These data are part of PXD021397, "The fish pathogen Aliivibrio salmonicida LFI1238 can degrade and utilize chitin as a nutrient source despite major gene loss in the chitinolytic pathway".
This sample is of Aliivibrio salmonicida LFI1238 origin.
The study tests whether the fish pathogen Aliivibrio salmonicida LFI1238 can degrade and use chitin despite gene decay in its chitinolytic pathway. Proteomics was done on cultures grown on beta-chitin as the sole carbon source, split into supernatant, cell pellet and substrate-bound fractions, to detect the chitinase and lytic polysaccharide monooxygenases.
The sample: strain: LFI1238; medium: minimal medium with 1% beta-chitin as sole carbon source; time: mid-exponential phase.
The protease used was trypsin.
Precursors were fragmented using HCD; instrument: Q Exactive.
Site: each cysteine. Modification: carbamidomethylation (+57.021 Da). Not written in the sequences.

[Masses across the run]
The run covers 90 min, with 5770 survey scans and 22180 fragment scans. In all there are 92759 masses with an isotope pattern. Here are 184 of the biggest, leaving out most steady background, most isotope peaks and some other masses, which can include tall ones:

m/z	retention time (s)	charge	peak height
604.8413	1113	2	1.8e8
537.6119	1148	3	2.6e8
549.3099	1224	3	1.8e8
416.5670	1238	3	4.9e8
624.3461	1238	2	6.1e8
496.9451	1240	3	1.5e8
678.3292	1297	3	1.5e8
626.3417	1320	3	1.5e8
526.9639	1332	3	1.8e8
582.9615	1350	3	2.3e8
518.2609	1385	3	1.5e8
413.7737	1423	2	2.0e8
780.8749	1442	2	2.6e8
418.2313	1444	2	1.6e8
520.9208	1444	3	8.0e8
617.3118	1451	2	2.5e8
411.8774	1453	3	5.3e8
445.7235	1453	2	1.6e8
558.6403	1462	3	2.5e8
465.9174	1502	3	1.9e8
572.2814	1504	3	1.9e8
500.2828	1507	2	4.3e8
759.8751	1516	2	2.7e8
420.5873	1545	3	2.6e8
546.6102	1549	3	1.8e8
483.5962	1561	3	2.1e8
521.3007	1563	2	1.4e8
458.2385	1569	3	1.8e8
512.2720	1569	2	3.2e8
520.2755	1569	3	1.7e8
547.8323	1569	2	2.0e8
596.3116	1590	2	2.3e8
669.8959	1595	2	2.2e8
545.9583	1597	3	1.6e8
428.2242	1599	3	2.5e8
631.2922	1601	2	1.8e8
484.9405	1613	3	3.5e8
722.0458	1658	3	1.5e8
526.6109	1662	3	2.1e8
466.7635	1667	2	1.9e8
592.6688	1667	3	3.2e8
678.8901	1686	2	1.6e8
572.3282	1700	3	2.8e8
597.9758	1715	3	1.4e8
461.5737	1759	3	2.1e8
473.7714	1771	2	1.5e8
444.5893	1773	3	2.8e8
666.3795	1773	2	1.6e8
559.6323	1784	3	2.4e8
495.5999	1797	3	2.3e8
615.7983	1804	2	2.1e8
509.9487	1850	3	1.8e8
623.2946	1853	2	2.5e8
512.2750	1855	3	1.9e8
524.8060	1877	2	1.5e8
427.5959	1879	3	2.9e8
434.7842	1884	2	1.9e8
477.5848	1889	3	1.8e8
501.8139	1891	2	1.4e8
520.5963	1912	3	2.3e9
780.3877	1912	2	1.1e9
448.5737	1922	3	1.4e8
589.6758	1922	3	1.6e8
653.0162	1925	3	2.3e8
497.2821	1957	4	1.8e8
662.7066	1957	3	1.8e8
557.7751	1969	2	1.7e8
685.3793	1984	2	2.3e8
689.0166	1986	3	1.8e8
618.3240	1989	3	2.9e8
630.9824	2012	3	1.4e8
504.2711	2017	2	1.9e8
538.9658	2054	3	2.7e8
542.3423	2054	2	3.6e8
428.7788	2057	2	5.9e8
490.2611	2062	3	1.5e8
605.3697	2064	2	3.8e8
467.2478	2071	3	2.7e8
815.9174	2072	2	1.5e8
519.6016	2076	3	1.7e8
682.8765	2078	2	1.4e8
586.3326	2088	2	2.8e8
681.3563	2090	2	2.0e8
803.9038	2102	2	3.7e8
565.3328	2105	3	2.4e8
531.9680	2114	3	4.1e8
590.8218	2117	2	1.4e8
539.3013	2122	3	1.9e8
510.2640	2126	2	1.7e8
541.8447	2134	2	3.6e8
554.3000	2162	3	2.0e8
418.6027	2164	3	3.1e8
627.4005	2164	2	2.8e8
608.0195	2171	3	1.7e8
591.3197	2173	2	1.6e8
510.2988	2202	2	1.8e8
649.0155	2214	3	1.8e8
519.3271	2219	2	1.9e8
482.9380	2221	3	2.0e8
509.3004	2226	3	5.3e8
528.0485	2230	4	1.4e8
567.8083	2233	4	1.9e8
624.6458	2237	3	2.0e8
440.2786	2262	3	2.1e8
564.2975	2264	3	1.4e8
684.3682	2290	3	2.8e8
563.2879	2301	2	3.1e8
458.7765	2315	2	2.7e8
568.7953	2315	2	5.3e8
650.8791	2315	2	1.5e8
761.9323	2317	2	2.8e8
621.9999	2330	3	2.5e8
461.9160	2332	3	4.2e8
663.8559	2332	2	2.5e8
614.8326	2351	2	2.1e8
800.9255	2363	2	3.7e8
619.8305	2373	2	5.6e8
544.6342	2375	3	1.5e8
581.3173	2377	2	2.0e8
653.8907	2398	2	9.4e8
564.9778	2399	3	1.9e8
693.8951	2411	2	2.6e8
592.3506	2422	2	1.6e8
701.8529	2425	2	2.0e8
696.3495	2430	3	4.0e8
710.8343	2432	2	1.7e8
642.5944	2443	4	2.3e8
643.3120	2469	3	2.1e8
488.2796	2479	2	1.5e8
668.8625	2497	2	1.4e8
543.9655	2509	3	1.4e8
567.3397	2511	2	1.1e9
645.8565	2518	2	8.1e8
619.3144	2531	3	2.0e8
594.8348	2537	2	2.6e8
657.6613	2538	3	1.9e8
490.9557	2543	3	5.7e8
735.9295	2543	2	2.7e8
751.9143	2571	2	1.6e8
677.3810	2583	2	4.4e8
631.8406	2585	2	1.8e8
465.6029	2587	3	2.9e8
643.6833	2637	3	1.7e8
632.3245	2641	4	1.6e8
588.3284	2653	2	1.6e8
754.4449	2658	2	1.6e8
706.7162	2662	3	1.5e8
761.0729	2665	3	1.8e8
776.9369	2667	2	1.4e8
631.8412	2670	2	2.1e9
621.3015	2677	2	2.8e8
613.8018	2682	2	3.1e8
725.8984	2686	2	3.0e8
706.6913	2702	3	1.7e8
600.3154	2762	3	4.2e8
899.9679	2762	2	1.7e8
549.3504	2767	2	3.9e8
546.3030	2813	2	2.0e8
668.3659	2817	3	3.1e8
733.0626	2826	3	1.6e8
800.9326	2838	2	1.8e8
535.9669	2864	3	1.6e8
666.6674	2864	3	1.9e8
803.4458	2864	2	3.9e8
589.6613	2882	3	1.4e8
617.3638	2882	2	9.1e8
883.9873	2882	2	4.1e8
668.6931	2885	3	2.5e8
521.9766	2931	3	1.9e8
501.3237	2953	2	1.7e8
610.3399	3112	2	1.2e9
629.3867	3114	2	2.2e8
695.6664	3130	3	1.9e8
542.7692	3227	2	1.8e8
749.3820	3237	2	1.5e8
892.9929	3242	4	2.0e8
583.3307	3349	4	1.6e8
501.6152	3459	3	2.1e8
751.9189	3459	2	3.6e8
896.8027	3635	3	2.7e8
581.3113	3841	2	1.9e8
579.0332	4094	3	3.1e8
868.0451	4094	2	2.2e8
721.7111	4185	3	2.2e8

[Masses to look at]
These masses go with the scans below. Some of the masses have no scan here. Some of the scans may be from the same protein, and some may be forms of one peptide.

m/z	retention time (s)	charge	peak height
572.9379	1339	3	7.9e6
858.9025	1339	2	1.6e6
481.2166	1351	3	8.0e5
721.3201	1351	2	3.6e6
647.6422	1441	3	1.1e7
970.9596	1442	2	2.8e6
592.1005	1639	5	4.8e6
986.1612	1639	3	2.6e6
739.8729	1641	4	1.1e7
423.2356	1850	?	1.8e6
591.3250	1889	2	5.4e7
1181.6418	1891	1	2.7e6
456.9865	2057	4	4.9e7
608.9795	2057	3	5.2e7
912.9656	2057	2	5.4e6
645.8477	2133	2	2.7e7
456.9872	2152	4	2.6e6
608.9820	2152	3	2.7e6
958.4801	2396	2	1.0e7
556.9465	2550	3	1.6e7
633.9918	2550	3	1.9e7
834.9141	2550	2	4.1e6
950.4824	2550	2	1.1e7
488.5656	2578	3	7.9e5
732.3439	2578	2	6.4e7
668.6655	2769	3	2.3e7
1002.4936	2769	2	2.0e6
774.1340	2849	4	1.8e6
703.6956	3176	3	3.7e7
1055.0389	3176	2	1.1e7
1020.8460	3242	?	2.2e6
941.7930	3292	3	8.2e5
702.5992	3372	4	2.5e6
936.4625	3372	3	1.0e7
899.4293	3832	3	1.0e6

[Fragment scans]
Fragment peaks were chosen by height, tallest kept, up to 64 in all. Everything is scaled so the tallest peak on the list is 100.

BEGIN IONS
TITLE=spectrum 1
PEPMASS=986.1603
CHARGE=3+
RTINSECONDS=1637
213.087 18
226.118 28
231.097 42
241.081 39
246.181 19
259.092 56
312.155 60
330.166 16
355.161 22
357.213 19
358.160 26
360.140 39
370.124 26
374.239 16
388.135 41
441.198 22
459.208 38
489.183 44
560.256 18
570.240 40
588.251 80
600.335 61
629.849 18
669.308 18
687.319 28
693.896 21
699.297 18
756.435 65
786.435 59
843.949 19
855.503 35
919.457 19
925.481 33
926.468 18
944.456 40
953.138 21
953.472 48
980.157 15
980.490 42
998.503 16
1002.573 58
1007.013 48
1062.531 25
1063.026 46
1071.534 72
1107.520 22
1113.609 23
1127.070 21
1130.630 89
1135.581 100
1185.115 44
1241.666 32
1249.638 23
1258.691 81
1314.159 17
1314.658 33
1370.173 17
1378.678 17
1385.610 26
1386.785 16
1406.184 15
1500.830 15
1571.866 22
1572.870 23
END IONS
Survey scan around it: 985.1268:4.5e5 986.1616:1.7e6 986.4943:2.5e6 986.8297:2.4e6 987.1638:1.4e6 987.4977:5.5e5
Peak labels:
213.087	int(TE-H2O)
231.097	int(TE)
241.081	int(EE-H2O)
246.181	y2
259.092	int(EE)
312.155	b3-H2O
330.166	b3
355.161	int(PEQ)
357.213	y3-NH3
358.160	int(EEV)
360.140	int(TEE)
370.124	int(EEE-H2O)
374.239	y3
388.135	int(EEE)
441.198	b4-H2O
459.208	b4
489.183	int(TEEE)
560.256	a5
570.240	b5-H2O
588.251	b5
600.335	y5
629.849	y10^2
669.308	b6-H2O
687.319	b6
693.896	y11^2
756.435	y6
786.435	y13^2
843.949	y14^2
855.503	y7
919.457	y22^3
925.481	y15^2
944.456	b8
953.138	y23^3
953.472	y23^3 iso1
980.157	precursor-H2O^3
980.490	precursor-NH3^3
998.503	y16-NH3^2
1002.573	y8
1007.013	y16^2
1062.531	y17-H2O^2
1063.026	y17-NH3^2
1071.534	y17^2
1107.520	b9
1113.609	y9-NH3
1127.070	y18-NH3^2
1130.630	y9
1135.581	y18^2
1185.115	y19^2
1241.666	y10-NH3
1249.638	y20^2
1258.691	y10
1314.159	y21^2
1314.658	y21^2 iso1
1370.173	y22-NH3^2
1378.678	y22^2
1385.610	b11
1386.785	y11
1500.830	y12
1571.866	y13
1572.870	y13 iso1
Peptide call: VTEEEVKEYYDANKQQFVRPEQVK (confidence 99%)
From: Periplasmic chaperone PpiD (VSAL_I0823, B6EHK8)

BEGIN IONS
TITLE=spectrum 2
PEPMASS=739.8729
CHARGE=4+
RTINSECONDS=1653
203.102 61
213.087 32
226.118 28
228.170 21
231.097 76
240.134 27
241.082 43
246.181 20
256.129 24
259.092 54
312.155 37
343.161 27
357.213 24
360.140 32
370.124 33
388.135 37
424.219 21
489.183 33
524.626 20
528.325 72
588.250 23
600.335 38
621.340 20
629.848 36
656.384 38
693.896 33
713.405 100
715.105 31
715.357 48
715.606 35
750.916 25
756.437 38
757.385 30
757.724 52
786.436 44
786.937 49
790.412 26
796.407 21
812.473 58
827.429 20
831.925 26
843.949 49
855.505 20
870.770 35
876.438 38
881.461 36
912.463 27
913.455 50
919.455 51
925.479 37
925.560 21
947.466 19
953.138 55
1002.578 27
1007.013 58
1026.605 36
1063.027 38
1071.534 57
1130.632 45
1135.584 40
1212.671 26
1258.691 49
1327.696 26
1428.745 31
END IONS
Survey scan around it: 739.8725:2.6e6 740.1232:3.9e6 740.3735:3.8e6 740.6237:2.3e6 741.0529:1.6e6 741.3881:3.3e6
Same neutral mass as scan 1, in a different charge state and at about the same time. Recurring here: scan 1's y13^2, y14^2, y15^2, y16^2, y17^2, y18^2, y22^3 and y23^3.
Peak labels:
203.102	int(TE-CO)
213.087	int(TE-H2O)
228.170	y2-H2O
231.097	int(TE)
241.082	int(EE-H2O)
246.181	y2
259.092	int(EE)
312.155	b3-H2O
357.213	y3-NH3
360.140	int(TEE)
370.124	int(EEE-H2O)
388.135	int(EEE)
489.183	int(TEEE)
524.626	y13^3
588.250	b5
600.335	y5
621.340	y10-NH3^2
629.848	y10^2
693.896	y11^2
715.105	y23^4
715.357	y23^4 iso1
715.606	y23^4 iso2
750.916	y12^2
756.437	y6
757.385	y18^3
757.724	y18^3 iso1
786.436	y13^2
786.937	y13^2 iso1
790.412	y19^3
843.949	y14^2
855.505	y7
876.438	y21^3
919.455	y22^3
925.479	y15^2
953.138	y23^3
1002.578	y8
1007.013	y16^2
1063.027	y17-NH3^2
1071.534	y17^2
1130.632	y9
1135.584	y18^2
1258.691	y10
Peptide call: VTEEEVKEYYDANKQQFVRPEQVK (confidence 99%)
From: Periplasmic chaperone PpiD (VSAL_I0823, B6EHK8)

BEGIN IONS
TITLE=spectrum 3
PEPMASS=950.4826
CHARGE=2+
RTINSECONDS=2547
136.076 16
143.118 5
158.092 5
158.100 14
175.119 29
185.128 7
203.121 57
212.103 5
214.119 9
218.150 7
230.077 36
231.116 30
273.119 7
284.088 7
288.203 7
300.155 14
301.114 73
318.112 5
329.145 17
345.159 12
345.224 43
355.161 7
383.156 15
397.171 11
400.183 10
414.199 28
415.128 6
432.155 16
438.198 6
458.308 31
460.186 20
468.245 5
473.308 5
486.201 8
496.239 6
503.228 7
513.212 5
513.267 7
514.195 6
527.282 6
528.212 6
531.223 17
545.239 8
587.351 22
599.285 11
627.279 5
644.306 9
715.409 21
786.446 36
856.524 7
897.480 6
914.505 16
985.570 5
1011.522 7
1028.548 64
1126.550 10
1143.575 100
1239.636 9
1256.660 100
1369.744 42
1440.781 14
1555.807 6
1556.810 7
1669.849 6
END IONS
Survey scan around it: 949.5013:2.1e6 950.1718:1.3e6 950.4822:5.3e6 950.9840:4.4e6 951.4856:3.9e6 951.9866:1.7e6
Peak labels:
158.092	y1-NH3
175.119	y1
185.128	int(AL)
203.121	a2
214.119	int(VN)
230.077	int(ND)
231.116	b2
288.203	y2
300.155	int(DAL)
301.114	int(NDA)
329.145	int(VND)
345.159	b3
345.224	y3
400.183	int(VNDA)
414.199	int(NDAL)
458.308	y4
460.186	b4
503.228	a5
513.212	b5-H2O
514.195	b5-NH3
531.223	b5
587.351	y5
627.279	b6-NH3
644.306	b6
715.409	y6
786.446	y7
897.480	y8-NH3
914.505	y8
1011.522	y9-NH3
1028.548	y9
1126.550	y10-NH3
1143.575	y10
1239.636	y11-NH3
1256.660	y11
1369.744	y12
1440.781	y13
1555.807	y14
1556.810	y14 iso1
1669.849	y15
Peptide call: MVNDALLDNQAQELGLR (confidence 99%)
From: Periplasmic chaperone PpiD (VSAL_I0823, B6EHK8)

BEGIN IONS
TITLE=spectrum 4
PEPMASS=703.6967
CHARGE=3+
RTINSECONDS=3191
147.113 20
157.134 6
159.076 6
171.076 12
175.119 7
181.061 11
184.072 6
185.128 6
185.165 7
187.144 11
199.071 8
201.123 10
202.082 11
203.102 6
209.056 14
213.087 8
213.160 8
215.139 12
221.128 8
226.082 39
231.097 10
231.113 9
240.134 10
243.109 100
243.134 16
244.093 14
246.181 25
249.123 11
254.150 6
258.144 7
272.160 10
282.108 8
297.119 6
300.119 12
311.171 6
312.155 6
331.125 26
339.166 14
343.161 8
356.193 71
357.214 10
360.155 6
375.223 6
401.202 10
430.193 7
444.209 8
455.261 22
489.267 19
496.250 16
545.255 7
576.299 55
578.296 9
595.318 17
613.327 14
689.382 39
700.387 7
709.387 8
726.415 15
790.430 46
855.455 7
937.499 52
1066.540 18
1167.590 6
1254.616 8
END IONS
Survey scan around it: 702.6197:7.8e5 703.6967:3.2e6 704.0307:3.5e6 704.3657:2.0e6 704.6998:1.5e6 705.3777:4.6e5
Peak labels:
147.113	y1
157.134	int(AL-CO)
159.076	int(SA)
184.072	int(SN-H2O)
185.128	int(AL)
185.165	int(LV-CO)
187.144	int(TL-CO)
201.123	int(LS)
202.082	int(SN)
203.102	int(TE-CO)
213.087	int(TE-H2O)
213.160	int(LV)
215.139	int(TL)
221.128	int(FT-CO)
226.082	b2-NH3
231.097	int(TE)
231.113	int(FT-H2O)
240.134	int(VSA-H2O)
243.109	b2
243.134	int(LE)
244.093	int(NE)
246.181	y2
249.123	int(FT)
254.150	int(SAL-H2O)
258.144	int(VSA)
272.160	int(SAL)
331.125	int(SNE)
339.166	b3-NH3
343.161	int(NEV)
356.193	b3
357.214	y3-H2O
375.223	y3
401.202	int(SALE)
430.193	int(SNEV)
444.209	int(LSNE)
455.261	b4
489.267	y4
576.299	y5
595.318	b6-H2O
613.327	b6
689.382	y6
709.387	b7-NH3
726.415	b7
790.430	y7
855.455	b8
937.499	y8
1066.540	y9
1167.590	y10
1254.616	y11
Peptide call: NQLVSALESTEFTLSNEVK (confidence 99%)
From: Periplasmic chaperone PpiD (VSAL_I0823, B6EHK8)

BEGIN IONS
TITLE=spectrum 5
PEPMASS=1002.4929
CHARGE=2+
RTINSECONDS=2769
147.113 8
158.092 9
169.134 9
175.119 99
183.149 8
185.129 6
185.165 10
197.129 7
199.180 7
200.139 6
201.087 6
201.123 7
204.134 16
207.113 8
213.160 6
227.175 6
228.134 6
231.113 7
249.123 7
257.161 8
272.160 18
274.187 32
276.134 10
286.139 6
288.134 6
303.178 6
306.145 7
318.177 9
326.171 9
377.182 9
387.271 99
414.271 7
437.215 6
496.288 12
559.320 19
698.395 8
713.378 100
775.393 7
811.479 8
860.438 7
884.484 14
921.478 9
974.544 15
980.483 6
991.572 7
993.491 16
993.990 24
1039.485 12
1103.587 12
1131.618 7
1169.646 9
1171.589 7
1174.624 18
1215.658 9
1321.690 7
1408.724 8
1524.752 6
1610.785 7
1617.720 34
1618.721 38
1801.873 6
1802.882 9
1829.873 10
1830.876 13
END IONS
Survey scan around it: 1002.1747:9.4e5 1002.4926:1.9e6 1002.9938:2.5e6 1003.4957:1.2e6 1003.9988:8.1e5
Peak labels:
158.092	y1-NH3
175.119	y1
185.165	int(LV-CO)
201.087	int(AE)
213.160	int(LV)
231.113	int(FT-H2O)
249.123	int(FT)
257.161	y2-NH3
274.187	y2
276.134	b3
286.139	int(GDL)
288.134	int(GFT-H2O)
306.145	int(GFT)
377.182	b4
387.271	y3
559.320	y5
698.395	y6-NH3
713.378	y12^2
811.479	y7-NH3
974.544	y8-NH3
991.572	y8
993.491	precursor-H2O^2
993.990	precursor-NH3^2
1103.587	y9-NH3
1174.624	y10-NH3
1321.690	y11-NH3
1408.724	y12-NH3
1610.785	y14-NH3
1617.720	b15
1618.721	b15 iso1
1801.873	a17
1802.882	a17 iso1
1829.873	b17
1830.876	b17 iso1
Peptide call: AGFTSDSFAEYLRGDLVR (confidence 90%)
From: Periplasmic chaperone PpiD (VSAL_I0823, B6EHK8)

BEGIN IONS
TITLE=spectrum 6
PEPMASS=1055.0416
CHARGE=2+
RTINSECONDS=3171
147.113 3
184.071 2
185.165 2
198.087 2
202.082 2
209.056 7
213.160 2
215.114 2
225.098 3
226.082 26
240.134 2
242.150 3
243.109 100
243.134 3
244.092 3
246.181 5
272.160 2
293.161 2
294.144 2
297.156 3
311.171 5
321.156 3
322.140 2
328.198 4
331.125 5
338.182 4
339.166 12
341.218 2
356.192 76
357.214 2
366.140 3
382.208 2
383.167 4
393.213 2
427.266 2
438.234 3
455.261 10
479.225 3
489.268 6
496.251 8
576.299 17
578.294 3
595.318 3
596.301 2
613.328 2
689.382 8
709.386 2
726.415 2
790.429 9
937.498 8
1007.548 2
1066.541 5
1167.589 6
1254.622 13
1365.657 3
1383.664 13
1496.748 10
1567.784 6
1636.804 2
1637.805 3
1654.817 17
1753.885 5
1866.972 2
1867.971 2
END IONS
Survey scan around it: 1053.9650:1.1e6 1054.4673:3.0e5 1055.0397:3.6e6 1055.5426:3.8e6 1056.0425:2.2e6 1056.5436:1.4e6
Same neutral mass as scan 4, in a different charge state and at about the same time. The peaks in common include scan 4's y4, y5, y6, y7, y8, y9, y10 and y11.
Peak labels:
147.113	y1
184.071	int(SN-H2O)
185.165	int(LV-CO)
202.082	int(SN)
213.160	int(LV)
215.114	a2
225.098	b2-H2O
226.082	b2-NH3
242.150	int(QL)
243.109	b2
243.134	int(LE)
244.092	int(NE)
246.181	y2
272.160	int(SAL)
328.198	a3
331.125	int(SNE)
338.182	b3-H2O
339.166	b3-NH3
341.218	int(QLV)
356.192	b3
357.214	y3-H2O
427.266	a4
438.234	b4-NH3
455.261	b4
489.268	y4
576.299	y5
595.318	b6-H2O
596.301	b6-NH3
613.328	b6
689.382	y6
709.386	b7-NH3
726.415	b7
790.429	y7
937.498	y8
1066.541	y9
1167.589	y10
1254.622	y11
1365.657	y12-H2O
1383.664	y12
1496.748	y13
1567.784	y14
1636.804	y15-H2O
1637.805	y15-H2O iso1
1654.817	y15
1753.885	y16
1866.972	y17
1867.971	y17 iso1
Peptide call: NQLVSALESTEFTLSNEVK (confidence 99%)
From: Periplasmic chaperone PpiD (VSAL_I0823, B6EHK8)

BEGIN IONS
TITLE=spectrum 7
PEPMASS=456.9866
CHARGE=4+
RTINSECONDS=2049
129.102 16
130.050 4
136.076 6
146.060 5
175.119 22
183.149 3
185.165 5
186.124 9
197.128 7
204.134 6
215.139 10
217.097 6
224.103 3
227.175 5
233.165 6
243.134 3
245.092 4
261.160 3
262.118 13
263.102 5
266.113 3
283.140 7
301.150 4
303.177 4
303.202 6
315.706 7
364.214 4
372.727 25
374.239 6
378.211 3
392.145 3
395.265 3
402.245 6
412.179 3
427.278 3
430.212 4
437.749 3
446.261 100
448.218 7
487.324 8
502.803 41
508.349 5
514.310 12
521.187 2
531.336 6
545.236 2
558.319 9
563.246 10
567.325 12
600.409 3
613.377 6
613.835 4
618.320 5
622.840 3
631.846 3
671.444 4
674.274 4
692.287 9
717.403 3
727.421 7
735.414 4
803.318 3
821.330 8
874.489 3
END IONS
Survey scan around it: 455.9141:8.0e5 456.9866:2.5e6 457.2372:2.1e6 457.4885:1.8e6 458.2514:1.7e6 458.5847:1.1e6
Peak labels:
175.119	y1
186.124	int(GK)
215.139	int(EI-CO)
233.165	int(IF-CO)
243.134	int(EI)
261.160	int(IF)
262.118	int(FN)
263.102	int(FD)
283.140	b3-H2O
301.150	b3
315.706	y5^2
364.214	y6-NH3^2
372.727	y6^2
392.145	int(FDE)
427.278	y3-NH3
430.212	b4-H2O
437.749	y7-NH3^2
446.261	y7^2
448.218	b4
502.803	y8^2
514.310	y4-NH3
521.187	int(FDEE)
531.336	y4
545.236	b5-H2O
558.319	y9-H2O^2
563.246	b5
567.325	y9^2
613.377	y5-NH3
622.840	y10-H2O^2
631.846	y10^2
674.274	b6-H2O
692.287	b6
727.421	y6-NH3
803.318	b7-H2O
821.330	b7
874.489	y7-NH3
Peptide call: DGKFDEEIFNVSLRR (confidence 99%)
From: Periplasmic chaperone PpiD (VSAL_I0823, B6EHK8)

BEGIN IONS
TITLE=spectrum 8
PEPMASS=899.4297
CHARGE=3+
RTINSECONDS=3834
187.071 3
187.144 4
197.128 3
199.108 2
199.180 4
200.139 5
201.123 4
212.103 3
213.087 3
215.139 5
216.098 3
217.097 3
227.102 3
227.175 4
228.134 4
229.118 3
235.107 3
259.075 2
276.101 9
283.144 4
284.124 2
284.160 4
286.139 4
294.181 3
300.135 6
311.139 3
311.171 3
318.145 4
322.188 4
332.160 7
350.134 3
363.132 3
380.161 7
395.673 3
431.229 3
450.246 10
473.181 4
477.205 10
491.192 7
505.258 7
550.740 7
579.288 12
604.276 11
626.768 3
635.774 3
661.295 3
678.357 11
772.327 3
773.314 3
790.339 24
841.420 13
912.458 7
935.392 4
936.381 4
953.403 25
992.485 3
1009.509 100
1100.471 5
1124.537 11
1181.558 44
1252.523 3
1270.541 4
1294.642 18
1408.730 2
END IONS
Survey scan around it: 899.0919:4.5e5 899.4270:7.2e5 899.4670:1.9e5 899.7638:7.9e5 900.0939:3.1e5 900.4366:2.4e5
Peak labels:
187.071	int(GE)
187.144	int(TL-CO)
197.128	int(TL-H2O)
199.180	int(LL-CO)
201.123	int(VE-CO)
212.103	b2-CH4SO
213.087	int(DP)
215.139	int(TL)
216.098	int(QS)
217.097	int(FS-H2O)
227.175	int(LL)
229.118	int(VE)
235.107	int(FS)
259.075	b2-NH3
276.101	b2
283.144	int(YF-CO)
284.124	int(DPA)
286.139	int(LGD)
311.139	int(YF)
322.188	y2
332.160	int(PAY)
350.134	int(GEY)
363.132	b3
431.229	int(PAYV)
450.246	y3
473.181	b4-H2O
491.192	b4
505.258	y8^2
579.288	y4
604.276	b5
661.295	b6
678.357	y5
772.327	b7-H2O
773.314	b7-NH3
790.339	b7
841.420	y6
912.458	y7
935.392	b8-H2O
936.381	b8-NH3
953.403	b8
992.485	y8-NH3
1009.509	y8
1100.471	b9
1124.537	y9
1181.558	y10
1270.541	b11-H2O
1294.642	y11
Peptide call: M[+15.9949]QSQLGEYFSTLLGDPAYVEQFR isolated at M+1 (confidence 99%)
From: Periplasmic chaperone PpiD (VSAL_I0823, B6EHK8)

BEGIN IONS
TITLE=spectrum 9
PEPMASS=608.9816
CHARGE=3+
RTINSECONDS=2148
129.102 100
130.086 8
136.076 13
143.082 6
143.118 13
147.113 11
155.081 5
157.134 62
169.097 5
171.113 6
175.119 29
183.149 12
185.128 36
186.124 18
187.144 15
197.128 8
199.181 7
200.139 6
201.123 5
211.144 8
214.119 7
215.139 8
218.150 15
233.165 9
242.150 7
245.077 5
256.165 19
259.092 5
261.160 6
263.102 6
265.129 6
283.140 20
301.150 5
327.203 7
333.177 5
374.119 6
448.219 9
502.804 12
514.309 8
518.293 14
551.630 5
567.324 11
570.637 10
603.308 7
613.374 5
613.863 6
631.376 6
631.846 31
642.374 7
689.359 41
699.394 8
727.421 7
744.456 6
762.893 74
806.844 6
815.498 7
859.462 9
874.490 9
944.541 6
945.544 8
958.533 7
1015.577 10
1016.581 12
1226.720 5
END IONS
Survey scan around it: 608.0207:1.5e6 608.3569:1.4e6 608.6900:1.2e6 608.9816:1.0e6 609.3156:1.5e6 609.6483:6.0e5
Same neutral mass as scan 7, in a different charge state, but 2 min later. Shared peaks include scan 7's b3, b4, y1, y8^2, y9^2 and y10^2.
Peak labels:
175.119	y1
283.140	b3-H2O
301.150	b3
374.119	int(DEE)
448.219	b4
502.804	y8^2
514.309	y4-NH3
551.630	y13^3
567.324	y9^2
570.637	y14^3
603.308	precursor-NH3^3
613.374	y5-NH3
631.846	y10^2
689.359	y11^2
727.421	y6-NH3
762.893	y12^2
874.490	y7-NH3
Peptide call: DGKFDEEIFNVSLRR (confidence 99%)
From: Periplasmic chaperone PpiD (VSAL_I0823, B6EHK8)
Looks chimeric with: AIAAVNGPIAEALIGKDAK, 3+, precursor 608.02. Ions: y1 147.113, b2 185.128, y2 218.150, b3 256.165, b4 327.203, y3 333.177, y5 518.293, y6 631.376, y7 744.456, y8 815.498, y9 944.541, y10 1015.577

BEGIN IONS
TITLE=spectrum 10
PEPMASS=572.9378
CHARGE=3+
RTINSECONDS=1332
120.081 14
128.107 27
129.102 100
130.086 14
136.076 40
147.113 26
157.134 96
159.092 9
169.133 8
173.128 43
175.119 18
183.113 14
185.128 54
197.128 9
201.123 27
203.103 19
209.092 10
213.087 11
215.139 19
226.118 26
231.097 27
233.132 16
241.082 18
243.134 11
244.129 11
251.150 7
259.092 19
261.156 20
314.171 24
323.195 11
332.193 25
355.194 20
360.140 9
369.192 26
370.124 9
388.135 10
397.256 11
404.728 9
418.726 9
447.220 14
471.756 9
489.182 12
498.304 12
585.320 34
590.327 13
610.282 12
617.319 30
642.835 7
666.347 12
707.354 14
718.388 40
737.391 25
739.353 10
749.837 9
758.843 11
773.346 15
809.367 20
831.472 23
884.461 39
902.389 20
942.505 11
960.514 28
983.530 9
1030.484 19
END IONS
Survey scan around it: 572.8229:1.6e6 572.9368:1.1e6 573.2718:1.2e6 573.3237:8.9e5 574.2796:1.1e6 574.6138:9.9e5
Relative to scan 1, the neutral mass is about 1239.67 Da lighter. Moved by the same mass, divided by the ion's charge: scan 1's y11 to 147.113 (y1 here), y12 to 261.156 (y2 here), y13 to 332.193 (y3 here), y22^2 to 758.843 (y12^2 here).
Peak labels:
129.102	y1-H2O
130.086	y1-NH3
136.076	imm Y
147.113	y1
173.128	a2
183.113	b2-H2O
201.123	b2
244.129	y2-NH3
261.156	y2
332.193	y3
360.140	int(TEE)
370.124	int(EEE-H2O)
388.135	int(EEE)
447.220	y4
489.182	int(TEEE)
610.282	y5
749.837	y12-H2O^2
758.843	y12^2
773.346	y6
809.367	y13^2
902.389	y7
1030.484	y8
Peptide call: VTEEEVKEYYDANK (confidence 99%)
From: Periplasmic chaperone PpiD (VSAL_I0823, B6EHK8)
Looks chimeric with: AIELGYTHLK, 2+, precursor 572.82. Ions: b2 185.128, b3 314.171, y3 397.256, y4 498.304, y6 718.388, y7 831.472, y8 960.514

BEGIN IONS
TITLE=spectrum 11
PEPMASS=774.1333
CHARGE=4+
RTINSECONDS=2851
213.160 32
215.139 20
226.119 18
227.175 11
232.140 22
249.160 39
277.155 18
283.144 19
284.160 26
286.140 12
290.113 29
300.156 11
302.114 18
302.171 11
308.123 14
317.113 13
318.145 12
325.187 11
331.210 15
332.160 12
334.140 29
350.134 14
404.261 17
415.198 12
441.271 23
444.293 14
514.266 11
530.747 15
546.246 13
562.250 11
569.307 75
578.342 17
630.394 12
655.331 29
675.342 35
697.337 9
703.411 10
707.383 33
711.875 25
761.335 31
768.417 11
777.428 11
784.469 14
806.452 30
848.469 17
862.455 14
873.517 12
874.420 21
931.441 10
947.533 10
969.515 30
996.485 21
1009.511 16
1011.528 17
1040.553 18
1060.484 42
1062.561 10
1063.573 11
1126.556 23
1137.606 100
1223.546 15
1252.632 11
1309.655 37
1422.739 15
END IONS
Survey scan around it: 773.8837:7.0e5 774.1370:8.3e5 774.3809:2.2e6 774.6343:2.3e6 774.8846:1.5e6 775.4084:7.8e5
Peak labels:
215.139	int(TL)
227.175	int(LL)
284.160	int(STL-H2O)
286.140	int(LGD)
300.156	int(LGE)
302.171	int(STL)
332.160	int(PAY)
350.134	int(GEY)
530.747	b9^2
546.246	b4
569.307	y9^2
578.342	y4
655.331	y11^2
697.337	b6-CH4SO
707.383	y5
711.875	y12^2
761.335	b6
768.417	y13^2
806.452	y6
862.455	y15^2
874.420	b7
931.441	b8
969.515	y7
996.485	b9-CH4SO
1040.553	y8
1060.484	b9
1137.606	y9
1223.546	b10
1252.632	y10
1309.655	y11
1422.739	y12
Peptide call: NRM[+15.9949]QSQLGEYFSTLLGDPAYVEQFRK (confidence 99%)
From: Periplasmic chaperone PpiD (VSAL_I0823, B6EHK8)

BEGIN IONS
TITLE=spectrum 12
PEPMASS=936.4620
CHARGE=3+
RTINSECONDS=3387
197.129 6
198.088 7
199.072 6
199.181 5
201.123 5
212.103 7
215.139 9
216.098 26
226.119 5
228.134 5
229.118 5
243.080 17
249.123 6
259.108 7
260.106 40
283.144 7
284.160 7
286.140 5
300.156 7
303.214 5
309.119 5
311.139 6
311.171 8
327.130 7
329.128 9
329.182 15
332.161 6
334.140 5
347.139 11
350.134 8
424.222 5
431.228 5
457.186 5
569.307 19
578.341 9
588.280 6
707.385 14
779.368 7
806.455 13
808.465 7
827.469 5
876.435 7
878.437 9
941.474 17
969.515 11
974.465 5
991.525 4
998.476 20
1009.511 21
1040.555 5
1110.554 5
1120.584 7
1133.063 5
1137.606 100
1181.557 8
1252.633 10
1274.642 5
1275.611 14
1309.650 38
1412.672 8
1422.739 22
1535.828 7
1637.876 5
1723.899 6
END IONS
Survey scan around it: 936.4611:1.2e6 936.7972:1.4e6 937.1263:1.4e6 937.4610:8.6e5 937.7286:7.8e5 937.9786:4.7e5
Relative to scan 11, the neutral mass is about 286.14 Da lighter. Shared peaks include that scan's y6, y7, y8, y9, y9^2, y10, y11 and y12. Moved by the same mass: scan 11's b4 to 260.106 (b2 here), b7 to 588.280 (b5 here).
Peak labels:
197.129	int(TL-H2O)
198.088	int(QS-H2O)
201.123	int(VE-CO)
215.139	int(TL)
216.098	int(QS)
229.118	int(VE)
243.080	b2-NH3
260.106	b2
283.144	int(YF-CO)
286.140	int(LGD)
300.156	int(LGE)
303.214	y2
311.139	int(YF)
311.171	int(SQL-H2O)
329.128	b3-H2O
329.182	int(SQL)
332.161	int(PAY)
347.139	b3
350.134	int(GEY)
431.228	int(PAYV)
457.186	b4-H2O
569.307	y9^2
578.341	y4
588.280	b5
707.385	y5
806.455	y6
969.515	y7
1040.555	y8
1110.554	y19^2
1120.584	y9-NH3
1137.606	y9
1252.633	y10
1274.642	y22^2
1309.650	y11
1422.739	y12
1535.828	y13
1723.899	y15
Peptide call: MQSQLGEYFSTLLGDPAYVEQFRK (confidence 99%)
From: Periplasmic chaperone PpiD (VSAL_I0823, B6EHK8)

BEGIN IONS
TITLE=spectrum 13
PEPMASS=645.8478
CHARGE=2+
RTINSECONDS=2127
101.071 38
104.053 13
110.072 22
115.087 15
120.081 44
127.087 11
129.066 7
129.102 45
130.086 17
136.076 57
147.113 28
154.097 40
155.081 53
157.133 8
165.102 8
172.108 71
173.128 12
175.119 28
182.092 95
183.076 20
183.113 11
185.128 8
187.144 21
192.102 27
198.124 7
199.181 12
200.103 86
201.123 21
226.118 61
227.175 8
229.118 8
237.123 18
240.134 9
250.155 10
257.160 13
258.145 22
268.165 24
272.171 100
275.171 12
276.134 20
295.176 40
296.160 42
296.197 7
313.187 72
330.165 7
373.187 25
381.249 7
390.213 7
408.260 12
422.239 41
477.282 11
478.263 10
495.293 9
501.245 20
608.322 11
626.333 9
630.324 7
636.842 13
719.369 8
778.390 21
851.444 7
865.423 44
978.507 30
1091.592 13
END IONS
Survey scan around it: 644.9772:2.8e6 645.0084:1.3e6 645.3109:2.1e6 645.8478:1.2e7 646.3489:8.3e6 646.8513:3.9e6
Peak labels:
101.071	a1
104.053	imm M
120.081	imm F
129.102	y1-H2O
130.086	y1-NH3
147.113	y1
157.133	int(AI-CO)
172.108	a2
173.128	int(LS-CO)
182.092	b2-H2O
183.076	b2-NH3
183.113	int(LS-H2O)
185.128	int(AI)
198.124	int(PQ-CO)
199.181	int(IL-CO)
200.103	b2
201.123	int(LS)
226.118	int(PQ)
227.175	int(IL)
257.160	y2-H2O
258.145	y2-NH3
275.171	y2
276.134	int(QF)
295.176	b3-H2O
296.160	b3-NH3
313.187	b3
373.187	int(PQF)
408.260	b4-H2O
422.239	y3
495.293	b5-H2O
501.245	int(PQFQ)
626.333	b6-H2O
630.324	y5-NH3
636.842	precursor-H2O^2
778.390	y6
851.444	b8-H2O
865.423	y7
978.507	y8
1091.592	y9
Peptide call: QAILSMPQFQK (confidence 99%)
From: Periplasmic chaperone PpiD (VSAL_I0823, B6EHK8)

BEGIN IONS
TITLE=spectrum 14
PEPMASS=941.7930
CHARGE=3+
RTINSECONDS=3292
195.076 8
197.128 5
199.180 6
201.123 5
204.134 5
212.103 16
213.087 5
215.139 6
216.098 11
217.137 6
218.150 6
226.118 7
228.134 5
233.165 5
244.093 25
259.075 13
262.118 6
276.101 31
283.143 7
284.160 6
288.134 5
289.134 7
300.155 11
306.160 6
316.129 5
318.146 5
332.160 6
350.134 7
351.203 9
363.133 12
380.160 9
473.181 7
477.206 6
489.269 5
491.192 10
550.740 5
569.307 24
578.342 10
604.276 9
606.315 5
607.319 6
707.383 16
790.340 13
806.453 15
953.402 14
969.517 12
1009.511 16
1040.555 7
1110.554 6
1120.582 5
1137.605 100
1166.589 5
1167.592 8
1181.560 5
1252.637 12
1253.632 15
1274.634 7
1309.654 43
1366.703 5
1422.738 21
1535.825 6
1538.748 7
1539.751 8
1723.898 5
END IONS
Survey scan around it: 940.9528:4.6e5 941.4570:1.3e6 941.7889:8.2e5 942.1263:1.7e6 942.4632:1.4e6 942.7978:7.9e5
Against scan 12, this peptide measures about 15.99 Da heavier. Shared peaks include that scan's y9^2, y10, y11, y12, y13, y15, y19^2 and y22^2. Shifted by that mass: that scan's b2 to 276.101, b3 to 363.133, b5 to 604.276.
Peak labels:
197.128	int(TL-H2O)
212.103	b2-CH4SO
213.087	int(DP)
215.139	int(TL)
216.098	int(QS)
259.075	b2-NH3
276.101	b2
300.155	int(LGE)
332.160	int(PAY)
350.134	int(GEY)
363.133	b3
473.181	b4-H2O
491.192	b4
569.307	y9^2
578.342	y4
604.276	b5
707.383	y5
790.340	b7
806.453	y6
953.402	b8
969.517	y7
1040.555	y8
1110.554	y19^2
1120.582	y9-NH3
1137.605	y9
1252.637	y10
1253.632	y10 iso1
1274.634	y22^2
1309.654	y11
1422.738	y12
1535.825	y13
1723.898	y15
Peptide call: M[+15.9949]QSQLGEYFSTLLGDPAYVEQFRK (confidence 99%)
From: Periplasmic chaperone PpiD (VSAL_I0823, B6EHK8)

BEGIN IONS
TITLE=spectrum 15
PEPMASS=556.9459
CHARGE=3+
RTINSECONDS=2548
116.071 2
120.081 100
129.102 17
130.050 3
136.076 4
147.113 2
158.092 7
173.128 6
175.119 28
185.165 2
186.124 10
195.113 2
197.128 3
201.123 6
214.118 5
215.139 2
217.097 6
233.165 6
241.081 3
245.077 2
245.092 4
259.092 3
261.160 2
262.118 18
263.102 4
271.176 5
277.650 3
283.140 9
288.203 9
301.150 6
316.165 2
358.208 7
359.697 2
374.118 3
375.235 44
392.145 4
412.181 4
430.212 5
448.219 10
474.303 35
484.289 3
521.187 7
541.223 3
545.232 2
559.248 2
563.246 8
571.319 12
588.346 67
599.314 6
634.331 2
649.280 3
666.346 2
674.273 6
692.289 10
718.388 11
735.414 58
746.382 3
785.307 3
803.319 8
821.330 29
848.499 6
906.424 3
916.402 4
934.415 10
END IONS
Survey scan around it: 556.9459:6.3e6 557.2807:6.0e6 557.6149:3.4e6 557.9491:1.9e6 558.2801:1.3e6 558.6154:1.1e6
Compared with scan 7, the neutral mass is about 156.10 Da lighter. The peaks in common include that scan's b3, b4, b5, b6, b7 and y1. Moved by the same mass: that scan's y4 to 375.235 (y3 here).
Peak labels:
120.081	imm F
158.092	y1-NH3
173.128	int(SL-CO)
175.119	y1
186.124	int(GK)
201.123	int(SL)
214.118	int(NV)
233.165	int(IF-CO)
241.081	int(EE-H2O)
245.077	int(DE)
259.092	int(EE)
261.160	int(IF)
262.118	int(FN)
263.102	int(FD)
271.176	y2-NH3
283.140	b3-H2O
288.203	y2
301.150	b3
358.208	y3-NH3
359.697	y6-NH3^2
374.118	int(DEE)
375.235	y3
392.145	int(FDE)
430.212	b4-H2O
448.219	b4
474.303	y4
521.187	int(FDEE)
545.232	b5-H2O
563.246	b5
571.319	y5-NH3
588.346	y5
674.273	b6-H2O
692.289	b6
718.388	y6-NH3
735.414	y6
803.319	b7-H2O
821.330	b7
848.499	y7
906.424	a8
916.402	b8-H2O
934.415	b8
Peptide call: DGKFDEEIFNVSLR (confidence 99%)
From: Periplasmic chaperone PpiD (VSAL_I0823, B6EHK8)

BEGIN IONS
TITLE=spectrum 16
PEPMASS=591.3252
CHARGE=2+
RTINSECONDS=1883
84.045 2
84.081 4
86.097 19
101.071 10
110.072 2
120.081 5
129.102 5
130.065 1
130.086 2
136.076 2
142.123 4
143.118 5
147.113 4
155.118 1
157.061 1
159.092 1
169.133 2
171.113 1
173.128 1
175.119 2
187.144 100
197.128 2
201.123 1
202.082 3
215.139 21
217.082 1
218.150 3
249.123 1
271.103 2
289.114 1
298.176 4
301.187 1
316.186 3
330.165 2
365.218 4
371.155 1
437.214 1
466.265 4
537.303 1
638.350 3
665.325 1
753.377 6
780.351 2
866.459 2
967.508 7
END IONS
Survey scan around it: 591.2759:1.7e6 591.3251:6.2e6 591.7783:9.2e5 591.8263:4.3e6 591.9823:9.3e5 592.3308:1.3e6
Peak labels:
84.081	imm K-NH3
86.097	imm L/I
120.081	imm F
129.102	y1-H2O
130.086	y1-NH3
147.113	y1
187.144	a2
197.128	b2-H2O
201.123	y2-NH3
215.139	b2
217.082	int(DT)
218.150	y2
249.123	int(TF)
298.176	b3-H2O
316.186	b3
330.165	int(TLD)
365.218	y3
466.265	y4
537.303	y5
638.350	y6
753.377	y7
866.459	y8
967.508	y9
Peptide call: TITLDTATFAK (confidence 99%)
From: Periplasmic chaperone PpiD (VSAL_I0823, B6EHK8)

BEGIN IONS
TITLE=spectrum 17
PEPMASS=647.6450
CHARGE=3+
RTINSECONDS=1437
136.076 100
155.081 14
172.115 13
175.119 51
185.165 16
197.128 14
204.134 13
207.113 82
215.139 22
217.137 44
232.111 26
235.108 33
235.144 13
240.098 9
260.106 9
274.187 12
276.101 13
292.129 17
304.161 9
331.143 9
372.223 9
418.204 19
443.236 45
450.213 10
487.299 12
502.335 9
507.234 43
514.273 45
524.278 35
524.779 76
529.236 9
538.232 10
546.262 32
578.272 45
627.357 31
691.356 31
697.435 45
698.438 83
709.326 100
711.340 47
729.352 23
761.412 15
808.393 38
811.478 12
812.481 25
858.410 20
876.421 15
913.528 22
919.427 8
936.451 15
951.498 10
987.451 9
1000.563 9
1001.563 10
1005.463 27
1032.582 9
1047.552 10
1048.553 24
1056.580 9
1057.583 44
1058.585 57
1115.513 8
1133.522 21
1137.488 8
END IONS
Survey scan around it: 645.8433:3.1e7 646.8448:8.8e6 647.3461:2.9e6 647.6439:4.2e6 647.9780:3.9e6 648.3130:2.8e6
Peak labels:
136.076	imm Y
175.119	y1
215.139	a2
304.161	y2
418.204	y3
529.236	y4-NH3
546.262	y4
709.326	y5
711.340	b6-H2O
729.352	b6
808.393	y6
858.410	b7-H2O
876.421	b7
919.427	y7-NH3
936.451	y7
987.451	b8-H2O
1005.463	b8
1115.513	b9-H2O
1133.522	b9
Peptide call: EITRNDFEQVYQNER (confidence 99%)
From: Periplasmic chaperone PpiD (VSAL_I0823, B6EHK8)

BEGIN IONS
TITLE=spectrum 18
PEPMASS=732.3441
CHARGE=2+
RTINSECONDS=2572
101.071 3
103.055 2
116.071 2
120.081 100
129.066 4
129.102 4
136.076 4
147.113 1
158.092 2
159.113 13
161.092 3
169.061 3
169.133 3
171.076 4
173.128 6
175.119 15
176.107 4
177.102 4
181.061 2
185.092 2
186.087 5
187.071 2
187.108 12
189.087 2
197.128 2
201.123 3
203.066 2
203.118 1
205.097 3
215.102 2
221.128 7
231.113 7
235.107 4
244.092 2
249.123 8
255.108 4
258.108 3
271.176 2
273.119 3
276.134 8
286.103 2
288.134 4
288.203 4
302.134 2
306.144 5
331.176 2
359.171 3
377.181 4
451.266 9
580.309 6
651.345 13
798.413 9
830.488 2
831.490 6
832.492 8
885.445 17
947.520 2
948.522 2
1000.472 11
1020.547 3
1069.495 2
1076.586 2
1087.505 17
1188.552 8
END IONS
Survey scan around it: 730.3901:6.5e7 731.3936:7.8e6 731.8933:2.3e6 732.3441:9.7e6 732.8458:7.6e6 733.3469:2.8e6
Relative to scan 5, this peptide measures about 540.30 Da lighter. Shared peaks include scan 5's b3, b4 and y1. Moved by the same mass: that scan's y8 to 451.266 (y3 here).
Peak labels:
101.071	a2
120.081	imm F
129.066	b2
136.076	imm Y
158.092	y1-NH3
161.092	int(TS-CO)
171.076	int(TS-H2O)
175.119	y1
177.102	int(GF-CO)
189.087	int(TS)
203.066	int(SD)
205.097	int(GF)
221.128	int(FT-CO)
231.113	int(FT-H2O)
235.107	int(SF)
249.123	int(FT)
271.176	y2-NH3
276.134	b3
288.134	int(GFT-H2O)
288.203	y2
306.144	int(GFT)
359.171	b4-H2O
377.181	b4
451.266	y3
580.309	y4
651.345	y5
798.413	y6
885.445	y7
1000.472	y8
1069.495	y9-H2O
1087.505	y9
1188.552	y10
Peptide call: AGFTSDSFAEYLR (confidence 99%)
From: Periplasmic chaperone PpiD (VSAL_I0823, B6EHK8)

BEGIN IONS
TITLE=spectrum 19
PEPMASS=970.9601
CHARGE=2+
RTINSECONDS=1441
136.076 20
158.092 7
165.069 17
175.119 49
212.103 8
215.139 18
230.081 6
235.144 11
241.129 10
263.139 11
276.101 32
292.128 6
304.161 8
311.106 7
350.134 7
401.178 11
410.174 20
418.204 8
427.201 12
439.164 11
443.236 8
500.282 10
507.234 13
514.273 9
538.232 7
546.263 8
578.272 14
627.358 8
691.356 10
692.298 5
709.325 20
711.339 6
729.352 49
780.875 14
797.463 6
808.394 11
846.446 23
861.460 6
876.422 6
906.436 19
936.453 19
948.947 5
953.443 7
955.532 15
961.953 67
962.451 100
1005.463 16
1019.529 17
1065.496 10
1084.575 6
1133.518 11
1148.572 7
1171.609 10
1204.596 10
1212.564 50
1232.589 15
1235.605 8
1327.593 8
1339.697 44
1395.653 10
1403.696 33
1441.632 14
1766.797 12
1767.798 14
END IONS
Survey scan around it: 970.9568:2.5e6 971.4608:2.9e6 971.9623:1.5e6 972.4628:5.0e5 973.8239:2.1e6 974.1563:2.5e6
Same neutral mass as scan 17, in a different charge state and at about the same time. Shared peaks include scan 17's b9, y1, y2, y3, y4, y5, y6 and y7.
Peak labels:
136.076	imm Y
158.092	y1-NH3
175.119	y1
215.139	a2
235.144	int(VY-CO)
263.139	int(VY)
292.128	int(YQ)
304.161	y2
401.178	y3-NH3
418.204	y3
500.282	b4
546.263	y4
692.298	y5-NH3
709.325	y5
711.339	b6-H2O
729.352	b6
808.394	y6
876.422	b7
906.436	y14^2
936.453	y7
961.953	precursor-H2O^2
962.451	precursor-NH3^2
1005.463	b8
1065.496	y8
1133.518	b9
1204.596	a10
1212.564	y9
1232.589	b10
1327.593	y10
1395.653	b11
1441.632	y11
1766.797	b14
1767.798	b14 iso1
Peptide call: EITRNDFEQVYQNER (confidence 99%)
From: Periplasmic chaperone PpiD (VSAL_I0823, B6EHK8)

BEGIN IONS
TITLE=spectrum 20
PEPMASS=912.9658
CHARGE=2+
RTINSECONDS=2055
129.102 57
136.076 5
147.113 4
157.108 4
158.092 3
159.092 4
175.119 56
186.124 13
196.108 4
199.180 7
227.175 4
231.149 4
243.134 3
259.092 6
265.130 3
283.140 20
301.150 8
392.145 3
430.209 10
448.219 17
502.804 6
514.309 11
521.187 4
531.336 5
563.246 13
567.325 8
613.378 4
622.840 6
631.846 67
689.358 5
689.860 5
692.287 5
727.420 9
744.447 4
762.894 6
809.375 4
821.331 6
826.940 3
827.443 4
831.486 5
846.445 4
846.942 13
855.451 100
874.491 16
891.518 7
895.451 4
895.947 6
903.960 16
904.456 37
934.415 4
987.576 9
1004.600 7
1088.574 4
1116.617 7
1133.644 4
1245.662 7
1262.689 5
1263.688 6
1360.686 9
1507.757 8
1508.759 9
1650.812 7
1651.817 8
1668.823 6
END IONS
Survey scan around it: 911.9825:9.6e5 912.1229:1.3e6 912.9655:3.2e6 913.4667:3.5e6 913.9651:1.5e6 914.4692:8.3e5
Same neutral mass as scan 7, at another charge and at about the same time. Shared peaks include scan 7's b5, b6, b7, y1, y4, y8^2, y9^2 and y10^2.
Peak labels:
157.108	y1-H2O
158.092	y1-NH3
175.119	y1
186.124	int(GK)
243.134	int(EI)
259.092	int(EE)
283.140	b3-H2O
301.150	b3
392.145	int(FDE)
430.209	b4-H2O
448.219	b4
502.804	y8^2
514.309	y4-NH3
521.187	int(FDEE)
531.336	y4
563.246	b5
567.325	y9^2
613.378	y5-NH3
622.840	y10-H2O^2
631.846	y10^2
689.358	y11^2
689.860	y11^2 iso1
692.287	b6
727.420	y6-NH3
744.447	y6
762.894	y12^2
821.331	b7
826.940	y13^2
827.443	y13^2 iso1
846.445	y14-H2O^2
846.942	y14-NH3^2
855.451	y14^2
874.491	y7-NH3
891.518	y7
903.960	precursor-H2O^2
904.456	precursor-NH3^2
934.415	b8
987.576	y8-NH3
1004.600	y8
1116.617	y9-NH3
1133.644	y9
1245.662	y10-NH3
1262.689	y10
1263.688	y10 iso1
1360.686	y11-NH3
1507.757	y12-NH3
1508.759	y12-NH3 iso1
1650.812	b14
1651.817	b14 iso1
Peptide call: DGKFDEEIFNVSLRR (confidence 99%)
From: Periplasmic chaperone PpiD (VSAL_I0823, B6EHK8)

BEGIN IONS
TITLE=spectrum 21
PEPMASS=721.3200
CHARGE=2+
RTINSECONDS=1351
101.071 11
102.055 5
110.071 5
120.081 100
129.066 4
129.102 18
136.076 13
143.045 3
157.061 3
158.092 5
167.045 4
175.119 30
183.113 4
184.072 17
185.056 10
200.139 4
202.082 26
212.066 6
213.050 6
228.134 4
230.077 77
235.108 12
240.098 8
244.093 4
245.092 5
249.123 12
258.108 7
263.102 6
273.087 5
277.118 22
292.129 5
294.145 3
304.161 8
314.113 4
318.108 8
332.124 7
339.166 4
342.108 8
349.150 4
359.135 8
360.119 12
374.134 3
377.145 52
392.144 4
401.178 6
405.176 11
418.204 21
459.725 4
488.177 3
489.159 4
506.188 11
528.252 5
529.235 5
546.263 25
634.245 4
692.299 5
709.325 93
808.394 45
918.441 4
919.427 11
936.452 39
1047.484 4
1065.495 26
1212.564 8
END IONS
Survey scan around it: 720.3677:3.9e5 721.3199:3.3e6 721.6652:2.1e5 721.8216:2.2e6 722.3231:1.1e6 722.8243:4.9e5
Against scan 19, this peptide measures about 499.28 Da lighter. The peaks in common include scan 19's y2, y3, y4, y5, y6, y7, y8 and y9. Moved by the same mass: scan 19's b6 to 230.077 (b2 here), b7 to 377.145 (b3 here), b8 to 506.188 (b4 here), b9 to 634.245 (b5 here).
Peak labels:
101.071	imm Q
102.055	imm E
120.081	imm F
136.076	imm Y
158.092	y1-NH3
175.119	y1
200.139	int(QV-CO)
202.082	a2
212.066	b2-H2O
213.050	b2-NH3
228.134	int(QV)
230.077	b2
235.108	int(DF-CO)
240.098	int(EQ-H2O)
244.093	int(NE)
249.123	int(FE-CO)
258.108	int(EQ)
263.102	int(DF)
277.118	int(FE)
292.129	int(YQ)
304.161	y2
349.150	a3
359.135	b3-H2O
360.119	b3-NH3
374.134	int(DFE-H2O)
377.145	b3
392.144	int(DFE)
401.178	y3-NH3
405.176	int(FEQ)
418.204	y3
459.725	y7-H2O^2
488.177	b4-H2O
489.159	b4-NH3
506.188	b4
528.252	y4-H2O
529.235	y4-NH3
546.263	y4
634.245	b5
692.299	y5-NH3
709.325	y5
808.394	y6
918.441	y7-H2O
919.427	y7-NH3
936.452	y7
1047.484	y8-H2O
1065.495	y8
1212.564	y9
Peptide call: NDFEQVYQNER (confidence 99%)
From: Periplasmic chaperone PpiD (VSAL_I0823, B6EHK8)

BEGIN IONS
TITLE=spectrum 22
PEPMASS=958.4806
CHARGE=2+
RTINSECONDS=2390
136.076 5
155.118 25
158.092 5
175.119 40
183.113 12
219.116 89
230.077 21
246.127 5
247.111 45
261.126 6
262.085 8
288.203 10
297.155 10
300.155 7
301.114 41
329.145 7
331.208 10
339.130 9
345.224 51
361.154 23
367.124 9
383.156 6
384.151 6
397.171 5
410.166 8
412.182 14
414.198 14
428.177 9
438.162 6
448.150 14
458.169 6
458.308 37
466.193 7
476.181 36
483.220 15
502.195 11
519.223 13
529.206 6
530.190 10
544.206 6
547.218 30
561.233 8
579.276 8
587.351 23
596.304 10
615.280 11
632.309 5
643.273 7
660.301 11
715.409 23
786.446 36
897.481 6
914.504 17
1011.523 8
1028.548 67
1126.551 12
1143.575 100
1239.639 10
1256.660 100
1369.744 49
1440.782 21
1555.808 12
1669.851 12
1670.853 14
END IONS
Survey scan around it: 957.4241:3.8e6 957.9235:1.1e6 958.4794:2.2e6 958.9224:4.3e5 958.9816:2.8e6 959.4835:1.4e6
Against scan 3, this peptide measures about 16.00 Da heavier. Shared peaks include that scan's y8, y9, y10, y11, y12, y13, y14 and y15. Moved by the same mass: that scan's b2 to 247.111, b3 to 361.154, b4 to 476.181, b5 to 547.218, b6 to 660.301.
Peak labels:
158.092	y1-NH3
175.119	y1
183.113	b2-CH4SO
219.116	a2
230.077	int(ND)
247.111	b2
288.203	y2
297.155	b3-CH4SO
300.155	int(DAL)
301.114	int(NDA)
329.145	int(VND)
345.224	y3
361.154	b3
412.182	b4-CH4SO
414.198	int(NDAL)
458.169	b4-H2O
458.308	y4
476.181	b4
483.220	b5-CH4SO
519.223	a5
529.206	b5-H2O
530.190	b5-NH3
547.218	b5
587.351	y5
596.304	b6-CH4SO
632.309	a6
643.273	b6-NH3
660.301	b6
715.409	y6
786.446	y7
897.481	y8-NH3
914.504	y8
1011.523	y9-NH3
1028.548	y9
1126.551	y10-NH3
1143.575	y10
1239.639	y11-NH3
1256.660	y11
1369.744	y12
1440.782	y13
1555.808	y14
1669.851	y15
1670.853	y15 iso1
Peptide call: M[+15.9949]VNDALLDNQAQELGLR (confidence 99%)
From: Periplasmic chaperone PpiD (VSAL_I0823, B6EHK8)

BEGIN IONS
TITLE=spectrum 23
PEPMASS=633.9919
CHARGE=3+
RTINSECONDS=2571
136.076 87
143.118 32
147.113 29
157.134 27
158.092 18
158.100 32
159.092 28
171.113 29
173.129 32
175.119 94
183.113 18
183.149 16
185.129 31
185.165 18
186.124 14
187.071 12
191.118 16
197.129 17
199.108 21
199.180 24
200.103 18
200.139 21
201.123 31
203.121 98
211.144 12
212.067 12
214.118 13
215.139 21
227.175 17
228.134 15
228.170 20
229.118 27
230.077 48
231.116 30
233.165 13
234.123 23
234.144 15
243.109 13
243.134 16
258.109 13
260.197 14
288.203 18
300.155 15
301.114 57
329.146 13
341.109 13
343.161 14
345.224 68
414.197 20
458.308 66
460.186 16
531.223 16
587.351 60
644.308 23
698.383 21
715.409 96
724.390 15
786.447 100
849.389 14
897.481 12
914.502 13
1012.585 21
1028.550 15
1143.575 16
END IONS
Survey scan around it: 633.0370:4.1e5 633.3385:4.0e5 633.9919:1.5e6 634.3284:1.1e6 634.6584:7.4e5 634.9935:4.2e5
Same neutral mass as scan 3, in a different charge state and at about the same time. The peaks in common include that scan's y3, y4, y5, y6, y7, y8, y9 and y10.
Peak labels:
143.118	int(LG-CO)
157.134	int(AL-CO)
158.092	y1-NH3
171.113	int(LG)
175.119	y1
185.129	int(AL)
186.124	int(VN-CO)
187.071	int(DA)
199.180	int(LL-CO)
200.103	int(QA)
201.123	int(LD-CO)
203.121	a2
214.118	int(VN)
215.139	int(EL-CO)
227.175	int(LL)
229.118	int(LD)
230.077	int(ND)
231.116	b2
243.109	int(NQ)
243.134	int(EL)
258.109	int(QE)
288.203	y2
300.155	int(DAL)
301.114	int(NDA)
329.146	int(VND)
343.161	int(LDN)
345.224	y3
414.197	int(NDAL)
458.308	y4
460.186	b4
531.223	b5
587.351	y5
644.308	b6
698.383	y6-NH3
715.409	y6
786.447	y7
897.481	y8-NH3
914.502	y8
1028.550	y9
1143.575	y10
Peptide call: MVNDALLDNQAQELGLR (confidence 99%)
From: Periplasmic chaperone PpiD (VSAL_I0823, B6EHK8)

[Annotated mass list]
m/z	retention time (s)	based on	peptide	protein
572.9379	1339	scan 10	VTEEEVKEYYDANK	Periplasmic chaperone PpiD (B6EHK8)
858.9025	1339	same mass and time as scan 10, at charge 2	VTEEEVKEYYDANK	Periplasmic chaperone PpiD (B6EHK8)
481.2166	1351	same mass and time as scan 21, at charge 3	NDFEQVYQNER	Periplasmic chaperone PpiD (B6EHK8)
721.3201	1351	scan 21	NDFEQVYQNER	Periplasmic chaperone PpiD (B6EHK8)
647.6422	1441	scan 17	EITRNDFEQVYQNER	Periplasmic chaperone PpiD (B6EHK8)
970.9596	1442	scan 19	EITRNDFEQVYQNER	Periplasmic chaperone PpiD (B6EHK8)
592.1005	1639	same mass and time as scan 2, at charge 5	VTEEEVKEYYDANKQQFVRPEQVK	Periplasmic chaperone PpiD (B6EHK8)
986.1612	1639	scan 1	VTEEEVKEYYDANKQQFVRPEQVK	Periplasmic chaperone PpiD (B6EHK8)
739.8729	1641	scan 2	VTEEEVKEYYDANKQQFVRPEQVK	Periplasmic chaperone PpiD (B6EHK8)
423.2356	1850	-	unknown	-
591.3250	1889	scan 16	TITLDTATFAK	Periplasmic chaperone PpiD (B6EHK8)
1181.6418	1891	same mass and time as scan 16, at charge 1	TITLDTATFAK	Periplasmic chaperone PpiD (B6EHK8)
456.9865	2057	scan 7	DGKFDEEIFNVSLRR	Periplasmic chaperone PpiD (B6EHK8)
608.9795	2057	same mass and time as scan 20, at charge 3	DGKFDEEIFNVSLRR	Periplasmic chaperone PpiD (B6EHK8)
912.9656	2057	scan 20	DGKFDEEIFNVSLRR	Periplasmic chaperone PpiD (B6EHK8)
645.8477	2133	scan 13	QAILSMPQFQK	Periplasmic chaperone PpiD (B6EHK8)
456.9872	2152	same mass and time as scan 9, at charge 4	DGKFDEEIFNVSLRR	Periplasmic chaperone PpiD (B6EHK8)
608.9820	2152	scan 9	DGKFDEEIFNVSLRR	Periplasmic chaperone PpiD (B6EHK8)
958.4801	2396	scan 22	M[+15.9949]VNDALLDNQAQELGLR	Periplasmic chaperone PpiD (B6EHK8)
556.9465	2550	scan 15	DGKFDEEIFNVSLR	Periplasmic chaperone PpiD (B6EHK8)
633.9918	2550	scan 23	MVNDALLDNQAQELGLR	Periplasmic chaperone PpiD (B6EHK8)
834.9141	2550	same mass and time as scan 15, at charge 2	DGKFDEEIFNVSLR	Periplasmic chaperone PpiD (B6EHK8)
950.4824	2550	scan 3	MVNDALLDNQAQELGLR	Periplasmic chaperone PpiD (B6EHK8)
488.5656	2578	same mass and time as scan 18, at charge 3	AGFTSDSFAEYLR	Periplasmic chaperone PpiD (B6EHK8)
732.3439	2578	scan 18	AGFTSDSFAEYLR	Periplasmic chaperone PpiD (B6EHK8)
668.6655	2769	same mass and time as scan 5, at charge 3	AGFTSDSFAEYLRGDLVR	Periplasmic chaperone PpiD (B6EHK8)
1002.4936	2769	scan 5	AGFTSDSFAEYLRGDLVR	Periplasmic chaperone PpiD (B6EHK8)
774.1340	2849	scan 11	NRM[+15.9949]QSQLGEYFSTLLGDPAYVEQFRK	Periplasmic chaperone PpiD (B6EHK8)
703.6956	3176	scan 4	NQLVSALESTEFTLSNEVK	Periplasmic chaperone PpiD (B6EHK8)
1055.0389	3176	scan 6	NQLVSALESTEFTLSNEVK	Periplasmic chaperone PpiD (B6EHK8)
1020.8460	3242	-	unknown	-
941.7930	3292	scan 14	M[+15.9949]QSQLGEYFSTLLGDPAYVEQFRK	Periplasmic chaperone PpiD (B6EHK8)
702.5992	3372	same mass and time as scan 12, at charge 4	MQSQLGEYFSTLLGDPAYVEQFRK	Periplasmic chaperone PpiD (B6EHK8)
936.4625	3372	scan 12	MQSQLGEYFSTLLGDPAYVEQFRK	Periplasmic chaperone PpiD (B6EHK8)
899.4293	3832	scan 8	M[+15.9949]QSQLGEYFSTLLGDPAYVEQFR isolated at M+1	Periplasmic chaperone PpiD (B6EHK8)

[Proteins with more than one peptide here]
- Scans 1, 2, 3, 4, 5, 6, 7, 8, 9, 10, 11, 12, 13, 14, 15, 16, 17, 18, 19, 20, 21, 22 and 23: 15 peptides of Periplasmic chaperone PpiD (VSAL_I0823, B6EHK8). These scans cover residues 49-89, 95-111, 119-181, 195-205 and 209-232 of its 618 residues.